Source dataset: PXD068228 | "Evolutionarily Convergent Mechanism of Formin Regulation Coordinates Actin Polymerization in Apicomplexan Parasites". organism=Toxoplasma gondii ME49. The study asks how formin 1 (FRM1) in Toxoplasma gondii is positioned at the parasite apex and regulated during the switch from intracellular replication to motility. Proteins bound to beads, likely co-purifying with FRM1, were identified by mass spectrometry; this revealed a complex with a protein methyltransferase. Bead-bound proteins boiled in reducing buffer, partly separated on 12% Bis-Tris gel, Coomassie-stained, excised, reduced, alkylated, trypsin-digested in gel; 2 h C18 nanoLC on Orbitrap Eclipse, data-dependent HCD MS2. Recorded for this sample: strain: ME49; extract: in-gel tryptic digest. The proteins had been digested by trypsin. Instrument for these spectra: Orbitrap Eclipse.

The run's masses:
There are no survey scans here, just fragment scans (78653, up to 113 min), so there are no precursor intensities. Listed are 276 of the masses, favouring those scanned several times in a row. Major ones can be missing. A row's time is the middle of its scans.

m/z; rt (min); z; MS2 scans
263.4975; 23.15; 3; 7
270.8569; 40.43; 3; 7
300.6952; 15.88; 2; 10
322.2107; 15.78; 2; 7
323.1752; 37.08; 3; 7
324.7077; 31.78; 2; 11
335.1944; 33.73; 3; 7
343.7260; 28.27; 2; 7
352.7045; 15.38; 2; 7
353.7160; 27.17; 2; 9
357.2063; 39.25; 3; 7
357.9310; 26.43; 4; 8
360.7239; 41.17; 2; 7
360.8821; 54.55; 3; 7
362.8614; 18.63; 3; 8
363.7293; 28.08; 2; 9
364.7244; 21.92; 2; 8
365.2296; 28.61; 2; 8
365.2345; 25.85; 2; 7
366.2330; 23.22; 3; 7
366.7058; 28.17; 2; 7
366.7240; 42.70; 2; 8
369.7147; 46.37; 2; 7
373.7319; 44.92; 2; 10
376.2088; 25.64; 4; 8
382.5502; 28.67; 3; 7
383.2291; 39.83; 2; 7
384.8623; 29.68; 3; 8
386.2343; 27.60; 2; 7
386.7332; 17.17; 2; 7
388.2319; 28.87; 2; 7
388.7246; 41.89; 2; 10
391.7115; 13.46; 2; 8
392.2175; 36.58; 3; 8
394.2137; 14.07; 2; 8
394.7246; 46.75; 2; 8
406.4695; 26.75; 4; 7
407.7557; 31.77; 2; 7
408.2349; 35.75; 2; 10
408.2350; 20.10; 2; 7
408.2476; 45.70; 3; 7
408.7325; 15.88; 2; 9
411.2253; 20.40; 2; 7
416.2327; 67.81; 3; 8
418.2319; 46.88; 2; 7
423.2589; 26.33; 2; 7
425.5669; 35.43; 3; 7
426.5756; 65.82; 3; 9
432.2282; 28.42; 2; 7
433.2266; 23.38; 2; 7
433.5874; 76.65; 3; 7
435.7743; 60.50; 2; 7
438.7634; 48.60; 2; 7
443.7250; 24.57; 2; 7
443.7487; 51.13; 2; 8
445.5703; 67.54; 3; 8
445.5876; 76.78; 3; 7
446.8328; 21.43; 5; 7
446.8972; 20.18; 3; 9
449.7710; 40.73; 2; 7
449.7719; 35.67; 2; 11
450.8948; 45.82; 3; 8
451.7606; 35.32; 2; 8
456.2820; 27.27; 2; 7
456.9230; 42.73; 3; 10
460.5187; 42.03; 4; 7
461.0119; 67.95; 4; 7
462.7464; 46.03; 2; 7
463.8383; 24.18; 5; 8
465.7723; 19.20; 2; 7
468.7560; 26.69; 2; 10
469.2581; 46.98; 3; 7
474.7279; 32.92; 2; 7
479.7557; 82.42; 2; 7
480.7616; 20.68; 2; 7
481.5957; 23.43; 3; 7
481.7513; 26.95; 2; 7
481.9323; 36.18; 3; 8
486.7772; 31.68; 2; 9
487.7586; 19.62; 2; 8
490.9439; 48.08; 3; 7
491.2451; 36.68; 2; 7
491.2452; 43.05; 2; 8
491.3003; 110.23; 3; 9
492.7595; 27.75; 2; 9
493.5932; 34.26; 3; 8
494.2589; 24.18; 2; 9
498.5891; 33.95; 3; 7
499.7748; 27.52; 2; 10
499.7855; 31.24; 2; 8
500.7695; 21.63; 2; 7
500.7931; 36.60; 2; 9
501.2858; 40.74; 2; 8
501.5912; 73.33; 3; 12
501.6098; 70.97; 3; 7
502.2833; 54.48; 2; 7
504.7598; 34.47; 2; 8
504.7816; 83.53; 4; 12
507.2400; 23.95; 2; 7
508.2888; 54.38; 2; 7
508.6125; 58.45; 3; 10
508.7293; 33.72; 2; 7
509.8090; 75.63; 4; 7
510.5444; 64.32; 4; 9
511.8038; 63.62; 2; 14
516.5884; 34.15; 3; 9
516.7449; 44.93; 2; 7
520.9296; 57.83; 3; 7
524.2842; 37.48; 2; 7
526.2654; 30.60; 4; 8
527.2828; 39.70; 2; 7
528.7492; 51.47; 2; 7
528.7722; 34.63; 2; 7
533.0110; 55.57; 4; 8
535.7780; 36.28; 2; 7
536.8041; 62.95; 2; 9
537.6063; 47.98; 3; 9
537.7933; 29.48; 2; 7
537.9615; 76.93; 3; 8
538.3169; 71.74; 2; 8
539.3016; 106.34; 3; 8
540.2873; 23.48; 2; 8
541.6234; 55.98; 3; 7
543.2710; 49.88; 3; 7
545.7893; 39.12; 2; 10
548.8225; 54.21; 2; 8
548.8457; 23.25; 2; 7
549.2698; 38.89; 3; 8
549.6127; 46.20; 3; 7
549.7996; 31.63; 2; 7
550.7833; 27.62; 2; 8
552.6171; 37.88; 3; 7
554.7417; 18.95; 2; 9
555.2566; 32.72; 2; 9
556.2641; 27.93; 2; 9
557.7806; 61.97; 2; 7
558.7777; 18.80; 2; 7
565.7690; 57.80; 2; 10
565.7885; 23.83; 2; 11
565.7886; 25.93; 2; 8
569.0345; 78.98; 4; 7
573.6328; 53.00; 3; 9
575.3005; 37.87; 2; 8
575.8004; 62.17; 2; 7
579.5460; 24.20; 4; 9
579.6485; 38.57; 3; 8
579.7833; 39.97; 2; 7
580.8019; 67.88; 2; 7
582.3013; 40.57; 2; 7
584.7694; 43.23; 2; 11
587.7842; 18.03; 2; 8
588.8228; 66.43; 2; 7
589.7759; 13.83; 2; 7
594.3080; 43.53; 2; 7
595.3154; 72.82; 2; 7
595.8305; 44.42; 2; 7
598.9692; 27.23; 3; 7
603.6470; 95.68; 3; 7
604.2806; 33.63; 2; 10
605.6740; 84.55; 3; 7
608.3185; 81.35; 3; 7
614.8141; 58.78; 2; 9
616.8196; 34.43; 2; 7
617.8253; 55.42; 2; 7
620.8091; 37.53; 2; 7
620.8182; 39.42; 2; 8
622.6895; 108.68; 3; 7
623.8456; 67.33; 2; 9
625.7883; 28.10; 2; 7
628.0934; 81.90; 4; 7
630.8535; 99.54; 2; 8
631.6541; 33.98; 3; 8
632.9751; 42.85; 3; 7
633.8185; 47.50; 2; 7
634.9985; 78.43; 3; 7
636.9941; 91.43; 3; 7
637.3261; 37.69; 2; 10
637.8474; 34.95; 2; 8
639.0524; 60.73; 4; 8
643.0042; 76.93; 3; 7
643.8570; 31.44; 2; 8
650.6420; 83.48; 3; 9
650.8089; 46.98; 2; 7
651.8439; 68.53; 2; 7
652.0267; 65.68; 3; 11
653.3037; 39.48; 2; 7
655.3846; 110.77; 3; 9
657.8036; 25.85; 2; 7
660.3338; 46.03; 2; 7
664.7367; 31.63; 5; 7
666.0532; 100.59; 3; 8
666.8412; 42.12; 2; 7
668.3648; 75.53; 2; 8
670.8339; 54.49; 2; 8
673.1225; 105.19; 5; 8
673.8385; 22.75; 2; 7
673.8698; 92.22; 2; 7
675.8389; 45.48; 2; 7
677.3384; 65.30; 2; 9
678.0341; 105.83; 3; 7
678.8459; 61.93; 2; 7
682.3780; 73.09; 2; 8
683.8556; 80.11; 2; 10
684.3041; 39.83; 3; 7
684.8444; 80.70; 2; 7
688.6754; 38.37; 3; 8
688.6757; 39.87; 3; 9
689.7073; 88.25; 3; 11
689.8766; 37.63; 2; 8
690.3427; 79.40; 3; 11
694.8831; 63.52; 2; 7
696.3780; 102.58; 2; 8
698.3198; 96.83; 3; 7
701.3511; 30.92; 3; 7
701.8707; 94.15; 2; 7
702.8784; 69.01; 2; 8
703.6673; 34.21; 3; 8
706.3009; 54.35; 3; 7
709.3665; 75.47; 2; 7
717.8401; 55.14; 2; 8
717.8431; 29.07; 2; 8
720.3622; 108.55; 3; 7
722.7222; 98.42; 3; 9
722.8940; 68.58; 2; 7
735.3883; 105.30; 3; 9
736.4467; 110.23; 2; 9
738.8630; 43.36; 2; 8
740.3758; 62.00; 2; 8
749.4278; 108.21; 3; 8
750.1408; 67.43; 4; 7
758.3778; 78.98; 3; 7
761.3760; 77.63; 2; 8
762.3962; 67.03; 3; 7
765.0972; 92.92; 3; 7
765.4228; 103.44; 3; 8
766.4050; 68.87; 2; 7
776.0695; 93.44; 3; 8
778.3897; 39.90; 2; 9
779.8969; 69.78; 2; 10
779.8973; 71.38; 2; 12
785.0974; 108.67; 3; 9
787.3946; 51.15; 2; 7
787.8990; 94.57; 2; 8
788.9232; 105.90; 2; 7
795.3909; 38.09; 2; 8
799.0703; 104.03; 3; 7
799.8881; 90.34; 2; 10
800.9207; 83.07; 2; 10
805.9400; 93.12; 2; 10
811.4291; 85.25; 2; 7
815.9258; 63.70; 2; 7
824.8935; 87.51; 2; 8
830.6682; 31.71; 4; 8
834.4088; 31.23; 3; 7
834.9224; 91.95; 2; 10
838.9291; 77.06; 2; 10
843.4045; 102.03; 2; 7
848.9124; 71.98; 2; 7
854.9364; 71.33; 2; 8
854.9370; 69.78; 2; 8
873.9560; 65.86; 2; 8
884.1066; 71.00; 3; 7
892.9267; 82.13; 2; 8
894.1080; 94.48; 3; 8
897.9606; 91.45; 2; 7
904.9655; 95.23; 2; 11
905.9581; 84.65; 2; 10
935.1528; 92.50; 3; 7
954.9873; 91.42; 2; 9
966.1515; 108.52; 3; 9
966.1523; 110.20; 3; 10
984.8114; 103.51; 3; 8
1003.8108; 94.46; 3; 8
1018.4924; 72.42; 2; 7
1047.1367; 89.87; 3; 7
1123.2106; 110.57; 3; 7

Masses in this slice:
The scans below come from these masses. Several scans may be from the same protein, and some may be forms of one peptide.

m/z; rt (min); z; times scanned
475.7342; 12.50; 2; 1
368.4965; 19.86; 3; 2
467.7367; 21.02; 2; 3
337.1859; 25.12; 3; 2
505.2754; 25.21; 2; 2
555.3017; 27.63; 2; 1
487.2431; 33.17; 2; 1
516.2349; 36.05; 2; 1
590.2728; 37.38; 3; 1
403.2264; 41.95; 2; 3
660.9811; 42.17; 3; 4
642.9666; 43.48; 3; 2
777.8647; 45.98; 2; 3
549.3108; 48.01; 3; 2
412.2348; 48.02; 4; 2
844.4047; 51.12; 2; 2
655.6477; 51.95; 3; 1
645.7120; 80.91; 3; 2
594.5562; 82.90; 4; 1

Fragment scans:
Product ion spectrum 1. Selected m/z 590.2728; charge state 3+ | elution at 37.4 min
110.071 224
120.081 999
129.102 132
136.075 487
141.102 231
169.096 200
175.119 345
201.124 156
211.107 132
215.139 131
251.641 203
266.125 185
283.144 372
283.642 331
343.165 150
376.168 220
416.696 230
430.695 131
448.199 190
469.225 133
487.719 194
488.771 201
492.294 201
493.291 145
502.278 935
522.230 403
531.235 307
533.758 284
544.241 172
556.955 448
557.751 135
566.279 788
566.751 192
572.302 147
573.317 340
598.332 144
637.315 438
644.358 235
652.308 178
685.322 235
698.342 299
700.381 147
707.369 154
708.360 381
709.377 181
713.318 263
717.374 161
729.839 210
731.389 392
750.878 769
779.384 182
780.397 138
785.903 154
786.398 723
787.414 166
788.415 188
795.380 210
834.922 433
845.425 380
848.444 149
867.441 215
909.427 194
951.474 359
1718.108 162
Sequences that fit:
#1 FYHQHFNSAAPFM(ox)R 99%
Peak assignments: 110.071 Imm-H, 120.081 Imm-F, 136.075 Imm-Y, 175.119 y1, 251.641 y4-CH4SO^2+, 283.144 a2, 283.642 y4^2+, 430.695 b6^2+, 448.199 b3, 469.225 y3, 487.719 b7^2+, 502.278 y4-CH4SO, 522.230 b8-H2O^2+, 531.235 b8^2+, 557.751 b9-H2O^2+, 566.279 y4, 566.751 b9^2+, 573.317 y5-CH4SO, 637.315 y5, 644.358 y6-CH4SO, 652.308 y11-H2O^2+, 685.322 a5, 713.318 b5, 729.839 y12^2+, 731.389 y7-CH4SO, 795.380 y7, 845.425 y8-CH4SO, 909.427 y8

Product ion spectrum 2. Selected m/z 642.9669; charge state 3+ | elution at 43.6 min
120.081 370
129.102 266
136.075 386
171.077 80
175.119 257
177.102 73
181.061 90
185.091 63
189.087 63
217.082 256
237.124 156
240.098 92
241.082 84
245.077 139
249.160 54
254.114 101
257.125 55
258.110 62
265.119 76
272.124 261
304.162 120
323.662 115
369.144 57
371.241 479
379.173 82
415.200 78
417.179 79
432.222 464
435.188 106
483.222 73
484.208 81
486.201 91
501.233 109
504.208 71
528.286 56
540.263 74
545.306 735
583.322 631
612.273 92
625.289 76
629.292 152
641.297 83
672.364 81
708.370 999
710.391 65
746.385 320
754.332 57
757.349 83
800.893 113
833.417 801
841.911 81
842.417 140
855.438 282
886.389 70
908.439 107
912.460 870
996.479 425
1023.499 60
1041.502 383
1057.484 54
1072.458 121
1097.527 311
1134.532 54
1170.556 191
Sequences that fit:
#1 DEKQQQEEGFYLQER 99%
Peak assignments: 120.081 Imm-F, 136.075 Imm-Y, 175.119 y1, 217.082 a2, 240.098 int. QE-H2O, 245.077 b2, 257.125 int. QQ, 258.110 int. QE, 304.162 y2, 432.222 y3, 435.188 b7-NH3^2+, 483.222 b4-H2O, 484.208 b4-NH3, 501.233 b4, 545.306 y4, 629.292 b5, 641.297 y10-NH3^2+, 708.370 y5, 757.349 b6, 841.911 y13^2+, 842.417 y13^2+ 13C, 855.438 y6, 886.389 b7, 912.460 y7, 1023.499 y8-H2O, 1041.502 y8, 1072.458 b9

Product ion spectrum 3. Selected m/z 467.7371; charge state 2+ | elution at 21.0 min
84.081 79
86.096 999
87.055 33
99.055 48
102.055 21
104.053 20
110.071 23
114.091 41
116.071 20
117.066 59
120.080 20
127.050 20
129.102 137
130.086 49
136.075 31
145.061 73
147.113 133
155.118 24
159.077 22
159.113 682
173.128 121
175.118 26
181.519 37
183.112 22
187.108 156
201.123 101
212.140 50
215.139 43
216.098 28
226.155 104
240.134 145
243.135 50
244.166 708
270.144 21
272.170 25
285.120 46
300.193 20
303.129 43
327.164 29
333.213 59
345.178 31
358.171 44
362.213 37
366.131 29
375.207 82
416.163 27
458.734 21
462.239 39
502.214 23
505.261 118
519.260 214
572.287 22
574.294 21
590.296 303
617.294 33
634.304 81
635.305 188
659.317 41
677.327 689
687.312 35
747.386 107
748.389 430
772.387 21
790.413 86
Sequences that fit:
#1 GSLSAGSMPK 99%
Peak assignments: 84.081 Imm-K-NH3, 86.096 Imm-L/I, 104.053 Imm-M, 117.066 a2, 127.050 b2-H2O, 129.102 y1-H2O, 130.086 y1-NH3, 145.061 b2, 147.113 y1, 159.077 int. SA, 173.128 int. SL-CO, 183.112 int. SL-H2O, 201.123 int. SL, 216.098 int. SAG, 226.155 y2-H2O, 240.134 b3-H2O, 244.166 y2, 303.129 int. SAGS, 327.164 b4-H2O, 345.178 b4, 375.207 y3, 458.734 precursor-H2O^2+, 462.239 y4, 519.260 y5, 572.287 y6-H2O, 590.296 y6, 659.317 y7-H2O, 677.327 y7, 790.413 y8
Probable second peptide in the scan: SVLEGDSVK/2 at m/z 467.25, with 187.108 b2, 300.193 b3, 333.213 y3, 505.261 y5, 634.304 y6, 747.386 y7

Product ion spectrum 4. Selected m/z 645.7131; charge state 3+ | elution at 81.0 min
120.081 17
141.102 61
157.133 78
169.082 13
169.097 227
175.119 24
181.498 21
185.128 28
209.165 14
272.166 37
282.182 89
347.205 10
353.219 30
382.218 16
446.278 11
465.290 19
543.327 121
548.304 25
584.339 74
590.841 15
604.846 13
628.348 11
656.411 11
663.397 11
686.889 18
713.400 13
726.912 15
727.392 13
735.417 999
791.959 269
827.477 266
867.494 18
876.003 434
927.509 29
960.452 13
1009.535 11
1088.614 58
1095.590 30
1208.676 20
Sequences that fit:
#1 ALPALPQRPTSFLPVTAR 99%
Peak assignments: 120.081 Imm-F, 141.102 int. PA-CO, 157.133 a2, 169.097 int. PA, 175.119 y1, 185.128 b2, 272.166 y5^2+, 282.182 b3, 347.205 y3, 353.219 b4, 382.218 int. PQR, 543.327 y5, 584.339 y16^3+, 656.411 y6, 663.397 int. PALPQR, 686.889 y12^2+, 735.417 y13^2+, 791.959 y14^2+, 827.477 y15^2+, 867.494 y16-NH3^2+, 876.003 y16^2+, 1088.614 y10

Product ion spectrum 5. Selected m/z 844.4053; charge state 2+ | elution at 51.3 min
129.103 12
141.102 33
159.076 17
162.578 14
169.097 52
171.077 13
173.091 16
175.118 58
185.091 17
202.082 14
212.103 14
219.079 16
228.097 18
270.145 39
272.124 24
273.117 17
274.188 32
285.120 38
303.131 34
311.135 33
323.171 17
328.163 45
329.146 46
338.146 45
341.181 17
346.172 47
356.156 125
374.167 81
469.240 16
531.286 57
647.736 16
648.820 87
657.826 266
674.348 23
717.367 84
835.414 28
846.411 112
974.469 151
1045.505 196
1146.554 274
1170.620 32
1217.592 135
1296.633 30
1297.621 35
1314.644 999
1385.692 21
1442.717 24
Sequences that fit:
#1 TGSGAPATAQEWNLER 99%
Peak assignments: 141.102 int. AP-CO, 159.076 b2, 169.097 int. AP, 173.091 int. AT, 175.118 y1, 202.082 int. GSG, 228.097 b3-H2O, 270.145 int. PAT, 273.117 int. GSGA, 285.120 b4-H2O, 303.131 b4, 311.135 int. AQE-H2O, 329.146 int. AQE, 341.181 int. APAT, 346.172 a5, 356.156 b5-H2O, 374.167 b5, 469.240 int. PATAQ, 531.286 y4, 648.820 y11-H2O^2+, 657.826 y11^2+, 717.367 y5, 846.411 y6, 974.469 y7, 1045.505 y8, 1146.554 y9, 1217.592 y10, 1296.633 y11-H2O, 1297.621 y11-NH3, 1314.644 y11, 1385.692 y12

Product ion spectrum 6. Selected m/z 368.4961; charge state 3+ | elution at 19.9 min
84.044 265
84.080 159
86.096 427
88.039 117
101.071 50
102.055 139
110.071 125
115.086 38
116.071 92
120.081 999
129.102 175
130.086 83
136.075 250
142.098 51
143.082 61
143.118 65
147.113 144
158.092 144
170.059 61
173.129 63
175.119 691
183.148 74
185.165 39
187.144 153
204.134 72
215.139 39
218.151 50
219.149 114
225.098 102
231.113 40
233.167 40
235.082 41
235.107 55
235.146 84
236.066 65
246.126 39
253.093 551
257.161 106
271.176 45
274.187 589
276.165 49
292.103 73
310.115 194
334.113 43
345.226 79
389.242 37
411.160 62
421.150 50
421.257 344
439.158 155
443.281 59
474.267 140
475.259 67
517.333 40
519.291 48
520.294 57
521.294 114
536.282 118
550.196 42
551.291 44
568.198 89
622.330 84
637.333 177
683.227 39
Sequences that fit:
#1 DHGEEDFVR 99%
Peak assignments: 84.044 Imm-E-H2O, 88.039 a1, 102.055 Imm-E, 110.071 Imm-H, 120.081 Imm-F, 158.092 y1-NH3, 175.119 y1, 225.098 a2, 235.082 b2-H2O, 253.093 b2, 257.161 y2-NH3, 274.187 y2, 292.103 b3-H2O, 310.115 b3, 411.160 a4, 421.150 b4-H2O, 421.257 y3, 439.158 b4, 536.282 y4, 568.198 b5, 683.227 b6

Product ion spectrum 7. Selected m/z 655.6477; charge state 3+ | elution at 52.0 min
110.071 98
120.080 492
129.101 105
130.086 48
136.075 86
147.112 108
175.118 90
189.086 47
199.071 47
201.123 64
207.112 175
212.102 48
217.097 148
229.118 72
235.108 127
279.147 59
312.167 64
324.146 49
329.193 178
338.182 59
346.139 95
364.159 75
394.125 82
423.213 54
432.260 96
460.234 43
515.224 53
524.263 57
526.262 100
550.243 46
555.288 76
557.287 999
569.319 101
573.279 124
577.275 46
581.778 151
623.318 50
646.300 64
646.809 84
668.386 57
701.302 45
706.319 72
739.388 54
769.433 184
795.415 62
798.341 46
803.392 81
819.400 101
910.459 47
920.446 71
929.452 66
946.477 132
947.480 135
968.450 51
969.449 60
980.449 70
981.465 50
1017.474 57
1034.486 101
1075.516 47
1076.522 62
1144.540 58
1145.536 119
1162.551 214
Sequences that fit:
#1 NPEVHELTGGQM(ox)VPMPGR 99%
Peak assignments: 110.071 Imm-H, 175.118 y1, 201.123 int. EV-CO, 212.102 b2, 229.118 int. EV, 279.147 y5^2+, 312.167 y3-NH3, 329.193 y3, 460.234 y4, 557.287 y5, 577.275 b5, 581.778 b11^2+, 706.319 b6, 739.388 y7-CH4SO, 803.392 y7, 819.400 b7, 920.446 b8, 1017.474 b10-NH3, 1034.486 b10, 1144.540 b11-H2O, 1145.536 b11-NH3, 1162.551 b11

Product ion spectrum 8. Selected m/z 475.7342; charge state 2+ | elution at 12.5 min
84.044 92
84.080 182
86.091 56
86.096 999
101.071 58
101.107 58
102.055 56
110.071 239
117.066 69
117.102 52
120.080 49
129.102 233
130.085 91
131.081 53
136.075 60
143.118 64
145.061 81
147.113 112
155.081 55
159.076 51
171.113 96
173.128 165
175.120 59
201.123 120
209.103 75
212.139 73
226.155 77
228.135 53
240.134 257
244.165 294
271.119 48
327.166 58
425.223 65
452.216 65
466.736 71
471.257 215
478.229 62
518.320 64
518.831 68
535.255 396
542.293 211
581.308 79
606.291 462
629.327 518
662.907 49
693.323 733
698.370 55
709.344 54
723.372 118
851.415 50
Relative to scan 3, this peptide measures about 15.99 Da heavier. The peaks in common include scan 3's b2, y1 and y2. Moved by the same mass: scan 3's y4 to 478.229, y5 to 535.255, y6 to 606.291, y7 to 693.323.
Sequences that fit:
#1 GSLSAGSM(ox)PK 99%
Peak assignments: 84.080 Imm-K-NH3, 86.096 Imm-L/I, 101.107 Imm-K, 117.066 a2, 129.102 y1-H2O, 130.085 y1-NH3, 131.081 int. SA-CO, 145.061 b2, 147.113 y1, 159.076 int. SA, 173.128 int. SL-CO, 201.123 int. SL, 226.155 y2-H2O, 240.134 b3-H2O, 244.165 y2, 327.166 b4-H2O, 471.257 y5-CH4SO, 478.229 y4, 535.255 y5, 542.293 y6-CH4SO, 606.291 y6, 629.327 y7-CH4SO, 693.323 y7

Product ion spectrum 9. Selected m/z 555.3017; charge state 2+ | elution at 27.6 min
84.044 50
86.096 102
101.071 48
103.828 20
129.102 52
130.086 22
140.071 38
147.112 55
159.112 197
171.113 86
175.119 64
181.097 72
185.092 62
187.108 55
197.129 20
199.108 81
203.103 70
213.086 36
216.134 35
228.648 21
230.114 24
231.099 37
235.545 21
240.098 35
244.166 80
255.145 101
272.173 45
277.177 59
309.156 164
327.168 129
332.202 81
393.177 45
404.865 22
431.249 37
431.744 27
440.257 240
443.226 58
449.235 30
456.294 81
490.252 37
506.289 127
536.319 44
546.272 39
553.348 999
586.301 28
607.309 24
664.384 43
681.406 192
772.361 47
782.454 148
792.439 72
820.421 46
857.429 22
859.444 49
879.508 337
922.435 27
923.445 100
Sequences that fit:
#1 ETPTQPPAIR 99%
Peak assignments: 84.044 Imm-E-H2O, 86.096 Imm-L/I, 101.071 Imm-Q, 171.113 int. TP-CO, 175.119 y1, 181.097 int. TP-H2O, 199.108 int. TP, 203.103 a2, 213.086 b2-H2O, 230.114 int. TQ, 231.099 b2, 277.177 y5^2+, 309.156 int. PTQ-H2O, 327.168 int. PTQ, 431.249 y8-H2O^2+, 431.744 y8-NH3^2+, 440.257 y8^2+, 456.294 y4, 536.319 y5-NH3, 553.348 y5, 664.384 y6-NH3, 681.406 y6, 782.454 y7, 879.508 y8

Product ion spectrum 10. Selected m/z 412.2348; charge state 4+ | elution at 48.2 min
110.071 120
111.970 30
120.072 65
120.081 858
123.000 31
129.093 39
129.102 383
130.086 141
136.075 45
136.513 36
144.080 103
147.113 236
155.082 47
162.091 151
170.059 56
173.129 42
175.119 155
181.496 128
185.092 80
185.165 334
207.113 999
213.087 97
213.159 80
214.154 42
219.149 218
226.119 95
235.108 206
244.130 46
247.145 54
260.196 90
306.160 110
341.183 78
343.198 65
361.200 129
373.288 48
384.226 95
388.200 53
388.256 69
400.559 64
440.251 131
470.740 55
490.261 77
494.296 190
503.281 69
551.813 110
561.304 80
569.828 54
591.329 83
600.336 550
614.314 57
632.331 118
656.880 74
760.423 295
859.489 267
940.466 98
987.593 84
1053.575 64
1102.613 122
Sequences that fit:
#1 SFVLPDKVKEDQIK 99%
Peak assignments: 120.081 Imm-F, 129.102 y1-H2O, 130.086 y1-NH3, 147.113 y1, 185.092 int. PD-CO, 185.165 int. VL-CO, 207.113 a2, 213.087 int. PD, 213.159 int. VL, 219.149 int. FV-CO, 235.108 b2, 244.130 int. DK, 247.145 int. FV, 260.196 y2, 341.183 int. PDK, 343.198 int. DKV, 388.256 y3, 400.559 y10^3+, 440.251 int. PDKV, 494.296 y8^2+, 503.281 y4, 551.813 y9^2+, 591.329 y10-H2O^2+, 600.336 y10^2+, 614.314 y5-H2O, 632.331 y5, 656.880 y11^2+, 760.423 y6, 859.489 y7, 987.593 y8, 1102.613 y9

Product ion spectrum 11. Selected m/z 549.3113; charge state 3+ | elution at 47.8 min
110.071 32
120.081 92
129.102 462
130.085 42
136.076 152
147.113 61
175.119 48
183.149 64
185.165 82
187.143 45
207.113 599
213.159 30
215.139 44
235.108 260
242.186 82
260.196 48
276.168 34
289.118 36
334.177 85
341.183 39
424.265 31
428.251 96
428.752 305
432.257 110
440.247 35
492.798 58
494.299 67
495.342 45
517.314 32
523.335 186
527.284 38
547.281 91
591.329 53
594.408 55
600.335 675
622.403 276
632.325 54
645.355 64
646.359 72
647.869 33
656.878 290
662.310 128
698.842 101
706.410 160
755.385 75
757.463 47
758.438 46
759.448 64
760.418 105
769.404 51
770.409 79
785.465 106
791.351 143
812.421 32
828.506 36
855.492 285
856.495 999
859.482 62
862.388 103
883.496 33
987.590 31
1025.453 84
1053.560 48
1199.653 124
Same neutral mass as scan 10, in a different charge state and at about the same time. Shared peaks include that scan's y2, y5, y6, y7, y8, y8^2+, y10^2+ and y11^2+.
Sequences that fit:
#1 SFVLPDKVKEDQIK 99%
Peak assignments: 120.081 Imm-F, 129.102 y1-H2O, 130.085 y1-NH3, 147.113 y1, 207.113 a2, 235.108 b2, 242.186 y2-H2O, 260.196 y2, 334.177 b3, 341.183 int. PDK, 440.247 int. PDKV, 494.299 y8^2+, 591.329 y10-H2O^2+, 600.335 y10^2+, 632.325 y5, 647.869 y11-H2O^2+, 656.878 y11^2+, 706.410 y12^2+, 760.418 y6, 770.409 b7-NH3, 859.482 y7, 987.590 y8, 1199.653 y10

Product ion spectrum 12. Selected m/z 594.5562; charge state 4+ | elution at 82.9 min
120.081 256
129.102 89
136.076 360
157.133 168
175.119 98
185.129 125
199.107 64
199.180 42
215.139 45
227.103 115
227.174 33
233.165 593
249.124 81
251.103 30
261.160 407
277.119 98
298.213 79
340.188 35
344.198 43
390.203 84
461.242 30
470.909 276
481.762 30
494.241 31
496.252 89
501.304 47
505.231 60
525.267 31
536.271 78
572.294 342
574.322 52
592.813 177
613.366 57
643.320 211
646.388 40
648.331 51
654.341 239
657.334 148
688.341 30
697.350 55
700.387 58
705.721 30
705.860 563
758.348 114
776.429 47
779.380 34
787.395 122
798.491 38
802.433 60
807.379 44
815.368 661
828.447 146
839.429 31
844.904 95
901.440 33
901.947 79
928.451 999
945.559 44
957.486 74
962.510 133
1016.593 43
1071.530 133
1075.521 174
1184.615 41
Sequences that fit:
#1 ALLFEIDYPEINEGAKPYHR 99%
Peak assignments: 120.081 Imm-F, 136.076 Imm-Y, 157.133 a2, 175.119 y1, 185.129 b2, 199.107 int. PE-CO, 199.180 int. LL-CO, 227.103 int. PE, 227.174 int. LL, 233.165 int. LF-CO, 249.124 int. FE-CO, 261.160 int. LF, 277.119 int. FE, 298.213 b3, 340.188 int. PEI, 390.203 int. LFE, 470.909 y12^3+, 505.231 int. FEID, 525.267 y13^3+, 536.271 y9^2+, 572.294 y4, 574.322 b5, 592.813 y10^2+, 648.331 y11-H2O^2+, 657.334 y11^2+, 697.350 y12-NH3^2+, 700.387 y5, 705.860 y12^2+, 787.395 y13^2+, 802.433 b7, 828.447 y7, 844.904 y14^2+, 901.440 y15^2+, 957.486 y8, 1071.530 y9, 1184.615 y10

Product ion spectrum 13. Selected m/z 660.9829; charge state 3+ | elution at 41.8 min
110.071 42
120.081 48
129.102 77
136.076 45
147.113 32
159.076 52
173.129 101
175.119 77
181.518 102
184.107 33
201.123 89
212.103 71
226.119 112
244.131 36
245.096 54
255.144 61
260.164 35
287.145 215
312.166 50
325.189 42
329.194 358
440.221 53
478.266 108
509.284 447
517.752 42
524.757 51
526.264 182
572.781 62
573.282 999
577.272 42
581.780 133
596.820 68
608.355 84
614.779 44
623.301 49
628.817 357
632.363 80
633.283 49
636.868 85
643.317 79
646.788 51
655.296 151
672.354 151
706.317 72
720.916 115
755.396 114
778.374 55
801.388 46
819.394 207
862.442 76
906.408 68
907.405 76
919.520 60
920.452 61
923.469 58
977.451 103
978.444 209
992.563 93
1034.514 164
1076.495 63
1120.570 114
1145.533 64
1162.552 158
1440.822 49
Relative to scan 7, the neutral mass is about 16.01 Da heavier. Shared peaks include scan 7's b5, b6, b7, b8, b11, b11^2+, y1 and y3. Moved by the same mass, divided by the ion's charge: that scan's y5 to 573.282, y5^2+ to 287.145.
Sequences that fit:
#1 NPEVHELTGGQM(ox)VPM(ox)PGR 99%
Peak assignments: 110.071 Imm-H, 159.076 int. TG, 175.119 y1, 184.107 a2, 212.103 b2, 245.096 int. PM(ox), 255.144 y5-CH4SO^2+, 287.145 y5^2+, 312.166 y3-NH3, 329.194 y3, 440.221 b4, 509.284 y5-CH4SO, 517.752 b10^2+, 572.781 b11-H2O^2+, 573.282 y5, 577.272 b5, 581.780 b11^2+, 608.355 y6-CH4SO, 646.788 b12-NH3^2+, 655.296 b12^2+, 672.354 y6, 706.317 b6, 801.388 b7-H2O, 819.394 b7, 920.452 b8, 1145.533 b11-NH3, 1162.552 b11

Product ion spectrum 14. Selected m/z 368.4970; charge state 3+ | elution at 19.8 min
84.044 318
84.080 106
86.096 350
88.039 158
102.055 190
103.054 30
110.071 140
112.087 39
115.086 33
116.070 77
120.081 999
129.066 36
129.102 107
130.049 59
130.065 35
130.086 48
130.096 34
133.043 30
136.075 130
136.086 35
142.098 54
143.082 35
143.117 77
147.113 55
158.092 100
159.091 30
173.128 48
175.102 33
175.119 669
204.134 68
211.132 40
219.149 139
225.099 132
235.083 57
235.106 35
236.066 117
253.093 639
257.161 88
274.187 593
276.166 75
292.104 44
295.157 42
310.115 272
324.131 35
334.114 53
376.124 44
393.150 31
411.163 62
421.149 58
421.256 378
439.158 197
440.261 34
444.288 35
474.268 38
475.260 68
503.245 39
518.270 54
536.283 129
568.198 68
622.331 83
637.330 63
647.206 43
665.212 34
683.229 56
The same precursor as scan 6 and at about the same time. Recurring here: scan 6's b3, b4, b5, b6, y1, y2, y3 and y4.
Sequences that fit:
#1 DHGEEDFVR 99%
Peak assignments: 84.044 Imm-E-H2O, 88.039 a1, 102.055 Imm-E, 110.071 Imm-H, 112.087 Imm-R-NH3, 120.081 Imm-F, 158.092 y1-NH3, 175.119 y1, 211.132 y3^2+, 225.099 a2, 235.083 b2-H2O, 253.093 b2, 257.161 y2-NH3, 274.187 y2, 292.104 b3-H2O, 310.115 b3, 324.131 int. HGE, 411.163 a4, 421.149 b4-H2O, 421.256 y3, 439.158 b4, 518.270 y4-H2O, 536.283 y4, 568.198 b5, 665.212 b6-H2O, 683.229 b6

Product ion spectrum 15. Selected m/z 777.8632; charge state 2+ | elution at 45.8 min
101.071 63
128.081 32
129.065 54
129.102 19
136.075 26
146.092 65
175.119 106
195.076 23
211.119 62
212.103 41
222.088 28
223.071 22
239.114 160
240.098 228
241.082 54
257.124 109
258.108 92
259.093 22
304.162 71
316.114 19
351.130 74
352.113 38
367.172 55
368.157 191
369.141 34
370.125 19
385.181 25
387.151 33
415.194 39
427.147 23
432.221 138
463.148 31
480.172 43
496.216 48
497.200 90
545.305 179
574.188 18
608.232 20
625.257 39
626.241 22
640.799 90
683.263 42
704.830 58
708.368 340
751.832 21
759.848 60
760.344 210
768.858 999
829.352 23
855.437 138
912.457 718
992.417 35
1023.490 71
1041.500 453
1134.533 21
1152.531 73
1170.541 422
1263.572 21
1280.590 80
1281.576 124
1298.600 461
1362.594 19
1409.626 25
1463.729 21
Compared with scan 2, this peptide measures about 372.17 Da lighter. The peaks in common include scan 2's y1, y2, y3, y4, y5, y6, y7 and y8. Moved by the same mass: scan 2's b5 to 257.124 (b2 here), b6 to 385.181 (b3 here).
Sequences that fit:
#1 QQQEEGFYLQER 99%
Peak assignments: 101.071 a1, 136.075 Imm-Y, 175.119 y1, 239.114 b2-H2O, 240.098 b2-NH3, 241.082 int. EE-H2O, 257.124 b2, 258.108 int. QE, 259.093 int. EE, 304.162 y2, 316.114 int. EEG, 367.172 b3-H2O, 368.157 b3-NH3, 369.141 int. QEE-H2O, 385.181 b3, 387.151 int. QEE, 415.194 y3-NH3, 432.221 y3, 496.216 b4-H2O, 497.200 b4-NH3, 545.305 y4, 625.257 b5-H2O, 626.241 b5-NH3, 640.799 y10-H2O^2+, 683.263 b6-NH3, 704.830 y11-H2O^2+, 708.368 y5, 768.858 precursor-H2O^2+, 829.352 b7-H2O, 855.437 y6, 912.457 y7, 992.417 b8-H2O, 1023.490 y8-H2O, 1041.500 y8, 1152.531 y9-H2O, 1170.541 y9, 1280.590 y10-H2O, 1281.576 y10-NH3, 1298.600 y10, 1362.594 b11-H2O, 1409.626 y11-NH3

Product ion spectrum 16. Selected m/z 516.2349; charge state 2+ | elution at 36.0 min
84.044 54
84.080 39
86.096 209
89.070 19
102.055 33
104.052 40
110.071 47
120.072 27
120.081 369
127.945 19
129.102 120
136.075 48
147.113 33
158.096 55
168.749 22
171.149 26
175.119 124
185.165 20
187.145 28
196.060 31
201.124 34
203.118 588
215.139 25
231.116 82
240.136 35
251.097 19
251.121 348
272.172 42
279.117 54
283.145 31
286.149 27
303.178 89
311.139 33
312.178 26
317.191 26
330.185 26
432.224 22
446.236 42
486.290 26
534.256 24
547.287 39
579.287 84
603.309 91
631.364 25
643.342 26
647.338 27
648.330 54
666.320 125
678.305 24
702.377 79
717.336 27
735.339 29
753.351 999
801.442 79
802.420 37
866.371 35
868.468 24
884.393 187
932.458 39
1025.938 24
Sequences that fit:
#1 FMSSFEQR 99%
Peak assignments: 84.044 Imm-E-H2O, 102.055 Imm-E, 104.052 Imm-M, 120.081 Imm-F, 175.119 y1, 251.121 a2, 279.117 b2, 286.149 y2-NH3, 303.178 y2, 432.224 y3, 579.287 y4, 666.320 y5, 735.339 y6-H2O, 753.351 y6, 884.393 y7

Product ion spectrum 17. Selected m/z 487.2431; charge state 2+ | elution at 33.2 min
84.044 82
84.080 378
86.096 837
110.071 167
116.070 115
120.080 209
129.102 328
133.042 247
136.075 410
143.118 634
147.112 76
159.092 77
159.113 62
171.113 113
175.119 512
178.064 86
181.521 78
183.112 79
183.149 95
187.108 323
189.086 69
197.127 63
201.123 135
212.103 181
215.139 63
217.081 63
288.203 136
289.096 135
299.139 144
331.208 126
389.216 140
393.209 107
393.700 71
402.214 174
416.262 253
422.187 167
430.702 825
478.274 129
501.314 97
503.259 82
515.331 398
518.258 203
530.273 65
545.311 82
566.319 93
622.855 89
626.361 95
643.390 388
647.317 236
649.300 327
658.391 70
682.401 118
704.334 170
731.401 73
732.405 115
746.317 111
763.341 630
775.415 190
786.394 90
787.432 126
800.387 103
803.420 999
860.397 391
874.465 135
Sequences that fit:
#1 IPNMEVDR 99%
Peak assignments: 84.044 Imm-E-H2O, 86.096 Imm-L/I, 175.119 y1, 183.149 a2, 389.216 y3, 422.187 y7-NH3^2+, 430.702 y7^2+, 518.258 y4, 649.300 y5, 746.317 y6-NH3, 763.341 y6, 860.397 y7
Probable second peptide in the scan: GIC(cam)QVQLR/2 at m/z 487.27, with 171.113 b2, 288.203 y2, 416.262 y3, 515.331 y4, 643.390 y5, 803.420 y6

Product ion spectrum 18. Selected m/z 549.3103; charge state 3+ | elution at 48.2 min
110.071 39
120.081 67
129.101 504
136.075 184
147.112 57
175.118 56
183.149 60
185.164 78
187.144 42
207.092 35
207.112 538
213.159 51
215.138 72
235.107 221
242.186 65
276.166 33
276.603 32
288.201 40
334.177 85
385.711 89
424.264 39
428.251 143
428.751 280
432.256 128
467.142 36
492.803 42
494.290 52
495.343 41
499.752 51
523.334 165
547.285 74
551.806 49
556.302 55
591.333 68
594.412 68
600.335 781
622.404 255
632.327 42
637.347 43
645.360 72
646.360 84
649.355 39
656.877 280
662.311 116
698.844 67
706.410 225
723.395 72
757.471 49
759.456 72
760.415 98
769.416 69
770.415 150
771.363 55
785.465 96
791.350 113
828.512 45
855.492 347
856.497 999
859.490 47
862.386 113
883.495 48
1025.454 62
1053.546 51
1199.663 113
Same neutral mass as scan 10, at another charge and at about the same time. Shared peaks include scan 10's y1, y5, y6, y7, y8^2+, y9^2+, y10^2+ and y11^2+.
Sequences that fit:
#1 SFVLPDKVKEDQIK 99%
Peak assignments: 120.081 Imm-F, 129.101 y1-H2O, 147.112 y1, 207.112 a2, 235.107 b2, 242.186 y2-H2O, 334.177 b3, 385.711 b7-NH3^2+, 494.290 y8^2+, 551.806 y9^2+, 591.333 y10-H2O^2+, 600.335 y10^2+, 632.327 y5, 656.877 y11^2+, 706.410 y12^2+, 760.415 y6, 769.416 b7-H2O, 770.415 b7-NH3, 859.490 y7, 1199.663 y10

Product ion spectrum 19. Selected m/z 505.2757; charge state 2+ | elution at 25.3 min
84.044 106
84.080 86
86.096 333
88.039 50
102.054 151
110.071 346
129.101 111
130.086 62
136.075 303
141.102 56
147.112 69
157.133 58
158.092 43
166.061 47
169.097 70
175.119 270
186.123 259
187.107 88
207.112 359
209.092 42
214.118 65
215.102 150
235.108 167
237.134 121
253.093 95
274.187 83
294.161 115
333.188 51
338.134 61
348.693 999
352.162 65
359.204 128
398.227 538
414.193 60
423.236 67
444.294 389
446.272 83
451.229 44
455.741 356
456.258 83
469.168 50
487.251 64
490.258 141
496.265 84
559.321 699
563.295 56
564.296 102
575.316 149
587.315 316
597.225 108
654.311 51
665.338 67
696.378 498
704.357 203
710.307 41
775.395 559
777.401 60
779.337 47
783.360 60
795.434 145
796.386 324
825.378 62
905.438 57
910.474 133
Sequences that fit:
#1 VDVHDGVLR 99%
Peak assignments: 86.096 Imm-L/I, 88.039 Imm-D, 110.071 Imm-H, 158.092 y1-NH3, 175.119 y1, 187.107 a2, 215.102 b2, 237.134 int. VH, 253.093 int. HD, 348.693 y6^2+, 352.162 int. DVH, 398.227 y7^2+, 423.236 a4, 444.294 y4, 451.229 b4, 455.741 y8^2+, 496.265 precursor-H2O^2+, 559.321 y5, 696.378 y6, 910.474 y8

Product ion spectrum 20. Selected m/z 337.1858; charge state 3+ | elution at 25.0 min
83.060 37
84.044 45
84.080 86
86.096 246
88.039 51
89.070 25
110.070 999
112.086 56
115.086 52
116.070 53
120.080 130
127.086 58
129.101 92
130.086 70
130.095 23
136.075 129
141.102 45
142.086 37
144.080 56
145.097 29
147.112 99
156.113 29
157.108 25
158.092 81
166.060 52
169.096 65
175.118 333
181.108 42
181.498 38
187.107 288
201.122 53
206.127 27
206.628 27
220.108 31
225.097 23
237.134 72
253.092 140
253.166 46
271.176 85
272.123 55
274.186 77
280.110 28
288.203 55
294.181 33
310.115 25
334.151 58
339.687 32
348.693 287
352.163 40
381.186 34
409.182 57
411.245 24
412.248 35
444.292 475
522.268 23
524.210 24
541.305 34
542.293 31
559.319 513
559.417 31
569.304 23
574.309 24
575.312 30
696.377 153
The same neutral mass as scan 19, in a different charge state and at about the same time. Recurring here: that scan's y1, y4, y5, y6 and y6^2+.
Sequences that fit:
#1 VDVHDGVLR 99%
Peak assignments: 86.096 Imm-L/I, 88.039 Imm-D, 110.070 Imm-H, 112.086 Imm-R-NH3, 157.108 y1-H2O, 158.092 y1-NH3, 175.118 y1, 187.107 a2, 225.097 int. HD-CO, 237.134 int. VH, 253.092 int. HD, 271.176 y2-NH3, 272.123 int. DGV, 288.203 y2, 310.115 int. HDG, 339.687 y6-H2O^2+, 348.693 y6^2+, 352.163 int. DVH, 409.182 int. VHDG, 444.292 y4, 541.305 y5-H2O, 542.293 y5-NH3, 559.319 y5, 696.377 y6

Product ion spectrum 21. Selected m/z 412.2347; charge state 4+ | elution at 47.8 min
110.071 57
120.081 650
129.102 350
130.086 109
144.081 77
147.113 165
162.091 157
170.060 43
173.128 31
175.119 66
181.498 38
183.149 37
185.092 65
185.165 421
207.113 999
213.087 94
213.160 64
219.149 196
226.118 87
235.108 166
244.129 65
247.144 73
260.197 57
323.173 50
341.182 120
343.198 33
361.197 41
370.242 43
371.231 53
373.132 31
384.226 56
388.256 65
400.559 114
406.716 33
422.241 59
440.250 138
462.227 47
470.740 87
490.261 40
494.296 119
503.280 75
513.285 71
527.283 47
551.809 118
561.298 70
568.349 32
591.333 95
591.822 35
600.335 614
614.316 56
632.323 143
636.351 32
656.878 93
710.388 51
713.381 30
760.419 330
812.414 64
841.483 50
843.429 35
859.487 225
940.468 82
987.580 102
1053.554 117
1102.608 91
Same precursor as scan 10 and at about the same time. Recurring here: scan 10's y7, y8, y8^2+, y9, y9^2+, y10^2+, y10^3+ and y11^2+.
Sequences that fit:
#1 SFVLPDKVKEDQIK 99%
Peak assignments: 120.081 Imm-F, 129.102 y1-H2O, 130.086 y1-NH3, 147.113 y1, 185.092 int. PD-CO, 185.165 int. VL-CO, 207.113 a2, 213.087 int. PD, 213.160 int. VL, 219.149 int. FV-CO, 235.108 b2, 244.129 int. DK, 247.144 int. FV, 260.197 y2, 341.182 int. PDK, 343.198 int. DKV, 370.242 y3-H2O, 371.231 y3-NH3, 373.132 int. EDQ, 388.256 y3, 400.559 y10^3+, 440.250 int. PDKV, 494.296 y8^2+, 503.280 y4, 551.809 y9^2+, 568.349 int. PDKVK, 591.333 y10-H2O^2+, 591.822 y10-NH3^2+, 600.335 y10^2+, 614.316 y5-H2O, 632.323 y5, 656.878 y11^2+, 760.419 y6, 841.483 y7-H2O, 859.487 y7, 987.580 y8, 1102.608 y9

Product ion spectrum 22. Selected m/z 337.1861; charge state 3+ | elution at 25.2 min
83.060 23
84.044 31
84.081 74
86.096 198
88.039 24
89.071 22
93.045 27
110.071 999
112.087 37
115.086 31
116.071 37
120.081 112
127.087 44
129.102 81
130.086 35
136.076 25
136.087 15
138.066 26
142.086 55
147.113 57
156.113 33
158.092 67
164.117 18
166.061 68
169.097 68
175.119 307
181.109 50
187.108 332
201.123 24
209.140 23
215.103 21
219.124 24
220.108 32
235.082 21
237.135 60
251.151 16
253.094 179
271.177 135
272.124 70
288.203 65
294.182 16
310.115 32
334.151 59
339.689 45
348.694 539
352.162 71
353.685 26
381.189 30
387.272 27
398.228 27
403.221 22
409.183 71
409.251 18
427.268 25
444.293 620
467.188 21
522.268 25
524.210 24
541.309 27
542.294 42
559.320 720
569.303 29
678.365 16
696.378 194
The same neutral mass as scan 19, at another charge and at about the same time. Shared peaks include that scan's b2, y1, y4, y5, y6, y6^2+ and y7^2+.
Sequences that fit:
#1 VDVHDGVLR 99%
Peak assignments: 86.096 Imm-L/I, 88.039 Imm-D, 110.071 Imm-H, 112.087 Imm-R-NH3, 158.092 y1-NH3, 175.119 y1, 187.108 a2, 209.140 int. VH-CO, 215.103 b2, 237.135 int. VH, 253.094 int. HD, 271.177 y2-NH3, 272.124 int. DGV, 288.203 y2, 310.115 int. HDG, 339.689 y6-H2O^2+, 348.694 y6^2+, 352.162 int. DVH, 387.272 y3, 398.228 y7^2+, 409.183 int. VHDG, 427.268 y4-NH3, 444.293 y4, 467.188 int. DVHD, 541.309 y5-H2O, 542.294 y5-NH3, 559.320 y5, 678.365 y6-H2O, 696.378 y6

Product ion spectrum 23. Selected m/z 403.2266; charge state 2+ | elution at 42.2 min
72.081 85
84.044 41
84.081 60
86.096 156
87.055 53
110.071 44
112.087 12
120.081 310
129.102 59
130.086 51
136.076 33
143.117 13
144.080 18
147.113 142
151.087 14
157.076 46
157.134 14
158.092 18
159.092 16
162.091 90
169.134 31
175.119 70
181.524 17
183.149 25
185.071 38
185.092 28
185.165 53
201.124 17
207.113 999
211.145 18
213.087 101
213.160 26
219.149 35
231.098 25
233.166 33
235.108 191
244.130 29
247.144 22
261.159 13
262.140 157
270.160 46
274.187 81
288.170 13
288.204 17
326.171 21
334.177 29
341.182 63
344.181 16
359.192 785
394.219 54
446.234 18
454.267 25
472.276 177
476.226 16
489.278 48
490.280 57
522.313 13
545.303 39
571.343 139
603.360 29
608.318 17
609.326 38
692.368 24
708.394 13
Compared with scan 18, this peptide measures about 840.47 Da lighter. Shared peaks include scan 18's b2, b3 and y1. Shifted by that mass: scan 18's y10 to 359.192 (y3 here).
Sequences that fit:
#1 SFVLPDK 99%
Peak assignments: 72.081 Imm-V, 84.081 Imm-K-NH3, 86.096 Imm-L/I, 120.081 Imm-F, 129.102 y1-H2O, 130.086 y1-NH3, 147.113 y1, 183.149 int. LP-CO, 185.092 int. PD-CO, 185.165 int. VL-CO, 207.113 a2, 211.145 int. LP, 213.087 int. PD, 213.160 int. VL, 219.149 int. FV-CO, 235.108 b2, 244.130 y2-H2O, 247.144 int. FV, 262.140 y2, 326.171 int. LPD, 334.177 b3, 341.182 y3-H2O, 359.192 y3, 394.219 precursor-H2O^2+, 454.267 y4-H2O, 472.276 y4, 571.343 y5

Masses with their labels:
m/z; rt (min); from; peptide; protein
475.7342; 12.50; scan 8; GSLSAGSM(ox)PK; HSP28
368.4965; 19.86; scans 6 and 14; DHGEEDFVR; HSP28
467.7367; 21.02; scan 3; GSLSAGSMPK; HSP28
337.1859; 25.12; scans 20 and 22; VDVHDGVLR; HSP28
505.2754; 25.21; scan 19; VDVHDGVLR; HSP28
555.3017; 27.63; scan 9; ETPTQPPAIR; HSP28
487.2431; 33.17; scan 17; IPNMEVDR; Splicing factor 3A subunit 2, putative (A0A125YVB0)
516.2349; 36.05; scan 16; FMSSFEQR; Splicing factor 3A subunit 2, putative (A0A125YVB0)
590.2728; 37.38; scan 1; FYHQHFNSAAPFM(ox)R; HSP28
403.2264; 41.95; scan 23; SFVLPDK; HSP28
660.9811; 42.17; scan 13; NPEVHELTGGQM(ox)VPM(ox)PGR; HSP28
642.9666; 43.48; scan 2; DEKQQQEEGFYLQER; HSP28
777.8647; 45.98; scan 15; QQQEEGFYLQER; HSP28
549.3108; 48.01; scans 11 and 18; SFVLPDKVKEDQIK; HSP28
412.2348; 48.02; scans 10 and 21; SFVLPDKVKEDQIK; HSP28
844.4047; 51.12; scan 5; TGSGAPATAQEWNLER; Splicing factor 3A subunit 2, putative (A0A125YVB0)
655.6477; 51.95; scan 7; NPEVHELTGGQM(ox)VPMPGR; HSP28
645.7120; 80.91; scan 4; ALPALPQRPTSFLPVTAR; Splicing factor 3A subunit 2, putative (A0A125YVB0)
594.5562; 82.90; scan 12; ALLFEIDYPEINEGAKPYHR; Splicing factor 3A subunit 2, putative (A0A125YVB0)

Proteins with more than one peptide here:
- Scans 1, 2, 3, 6, 7, 8, 9, 10, 11, 13, 14, 15, 18, 19, 20, 21, 22 and 23: 10 peptides of Heat shock protein HSP28 (HSP28, S8F5A4). These scans cover residues 29-37, 74-87, 125-142, 162-171, 197-205, 212-226, 234-247 and 262-271 of its 276 residues.
- Scans 4, 5, 12, 16 and 17: 5 peptides of Splicing factor 3A subunit 2, putative (TGME49_228000, A0A125YVB0). These scans cover residues 14-29, 135-162, 188-195 and 224-241 of its 242 residues.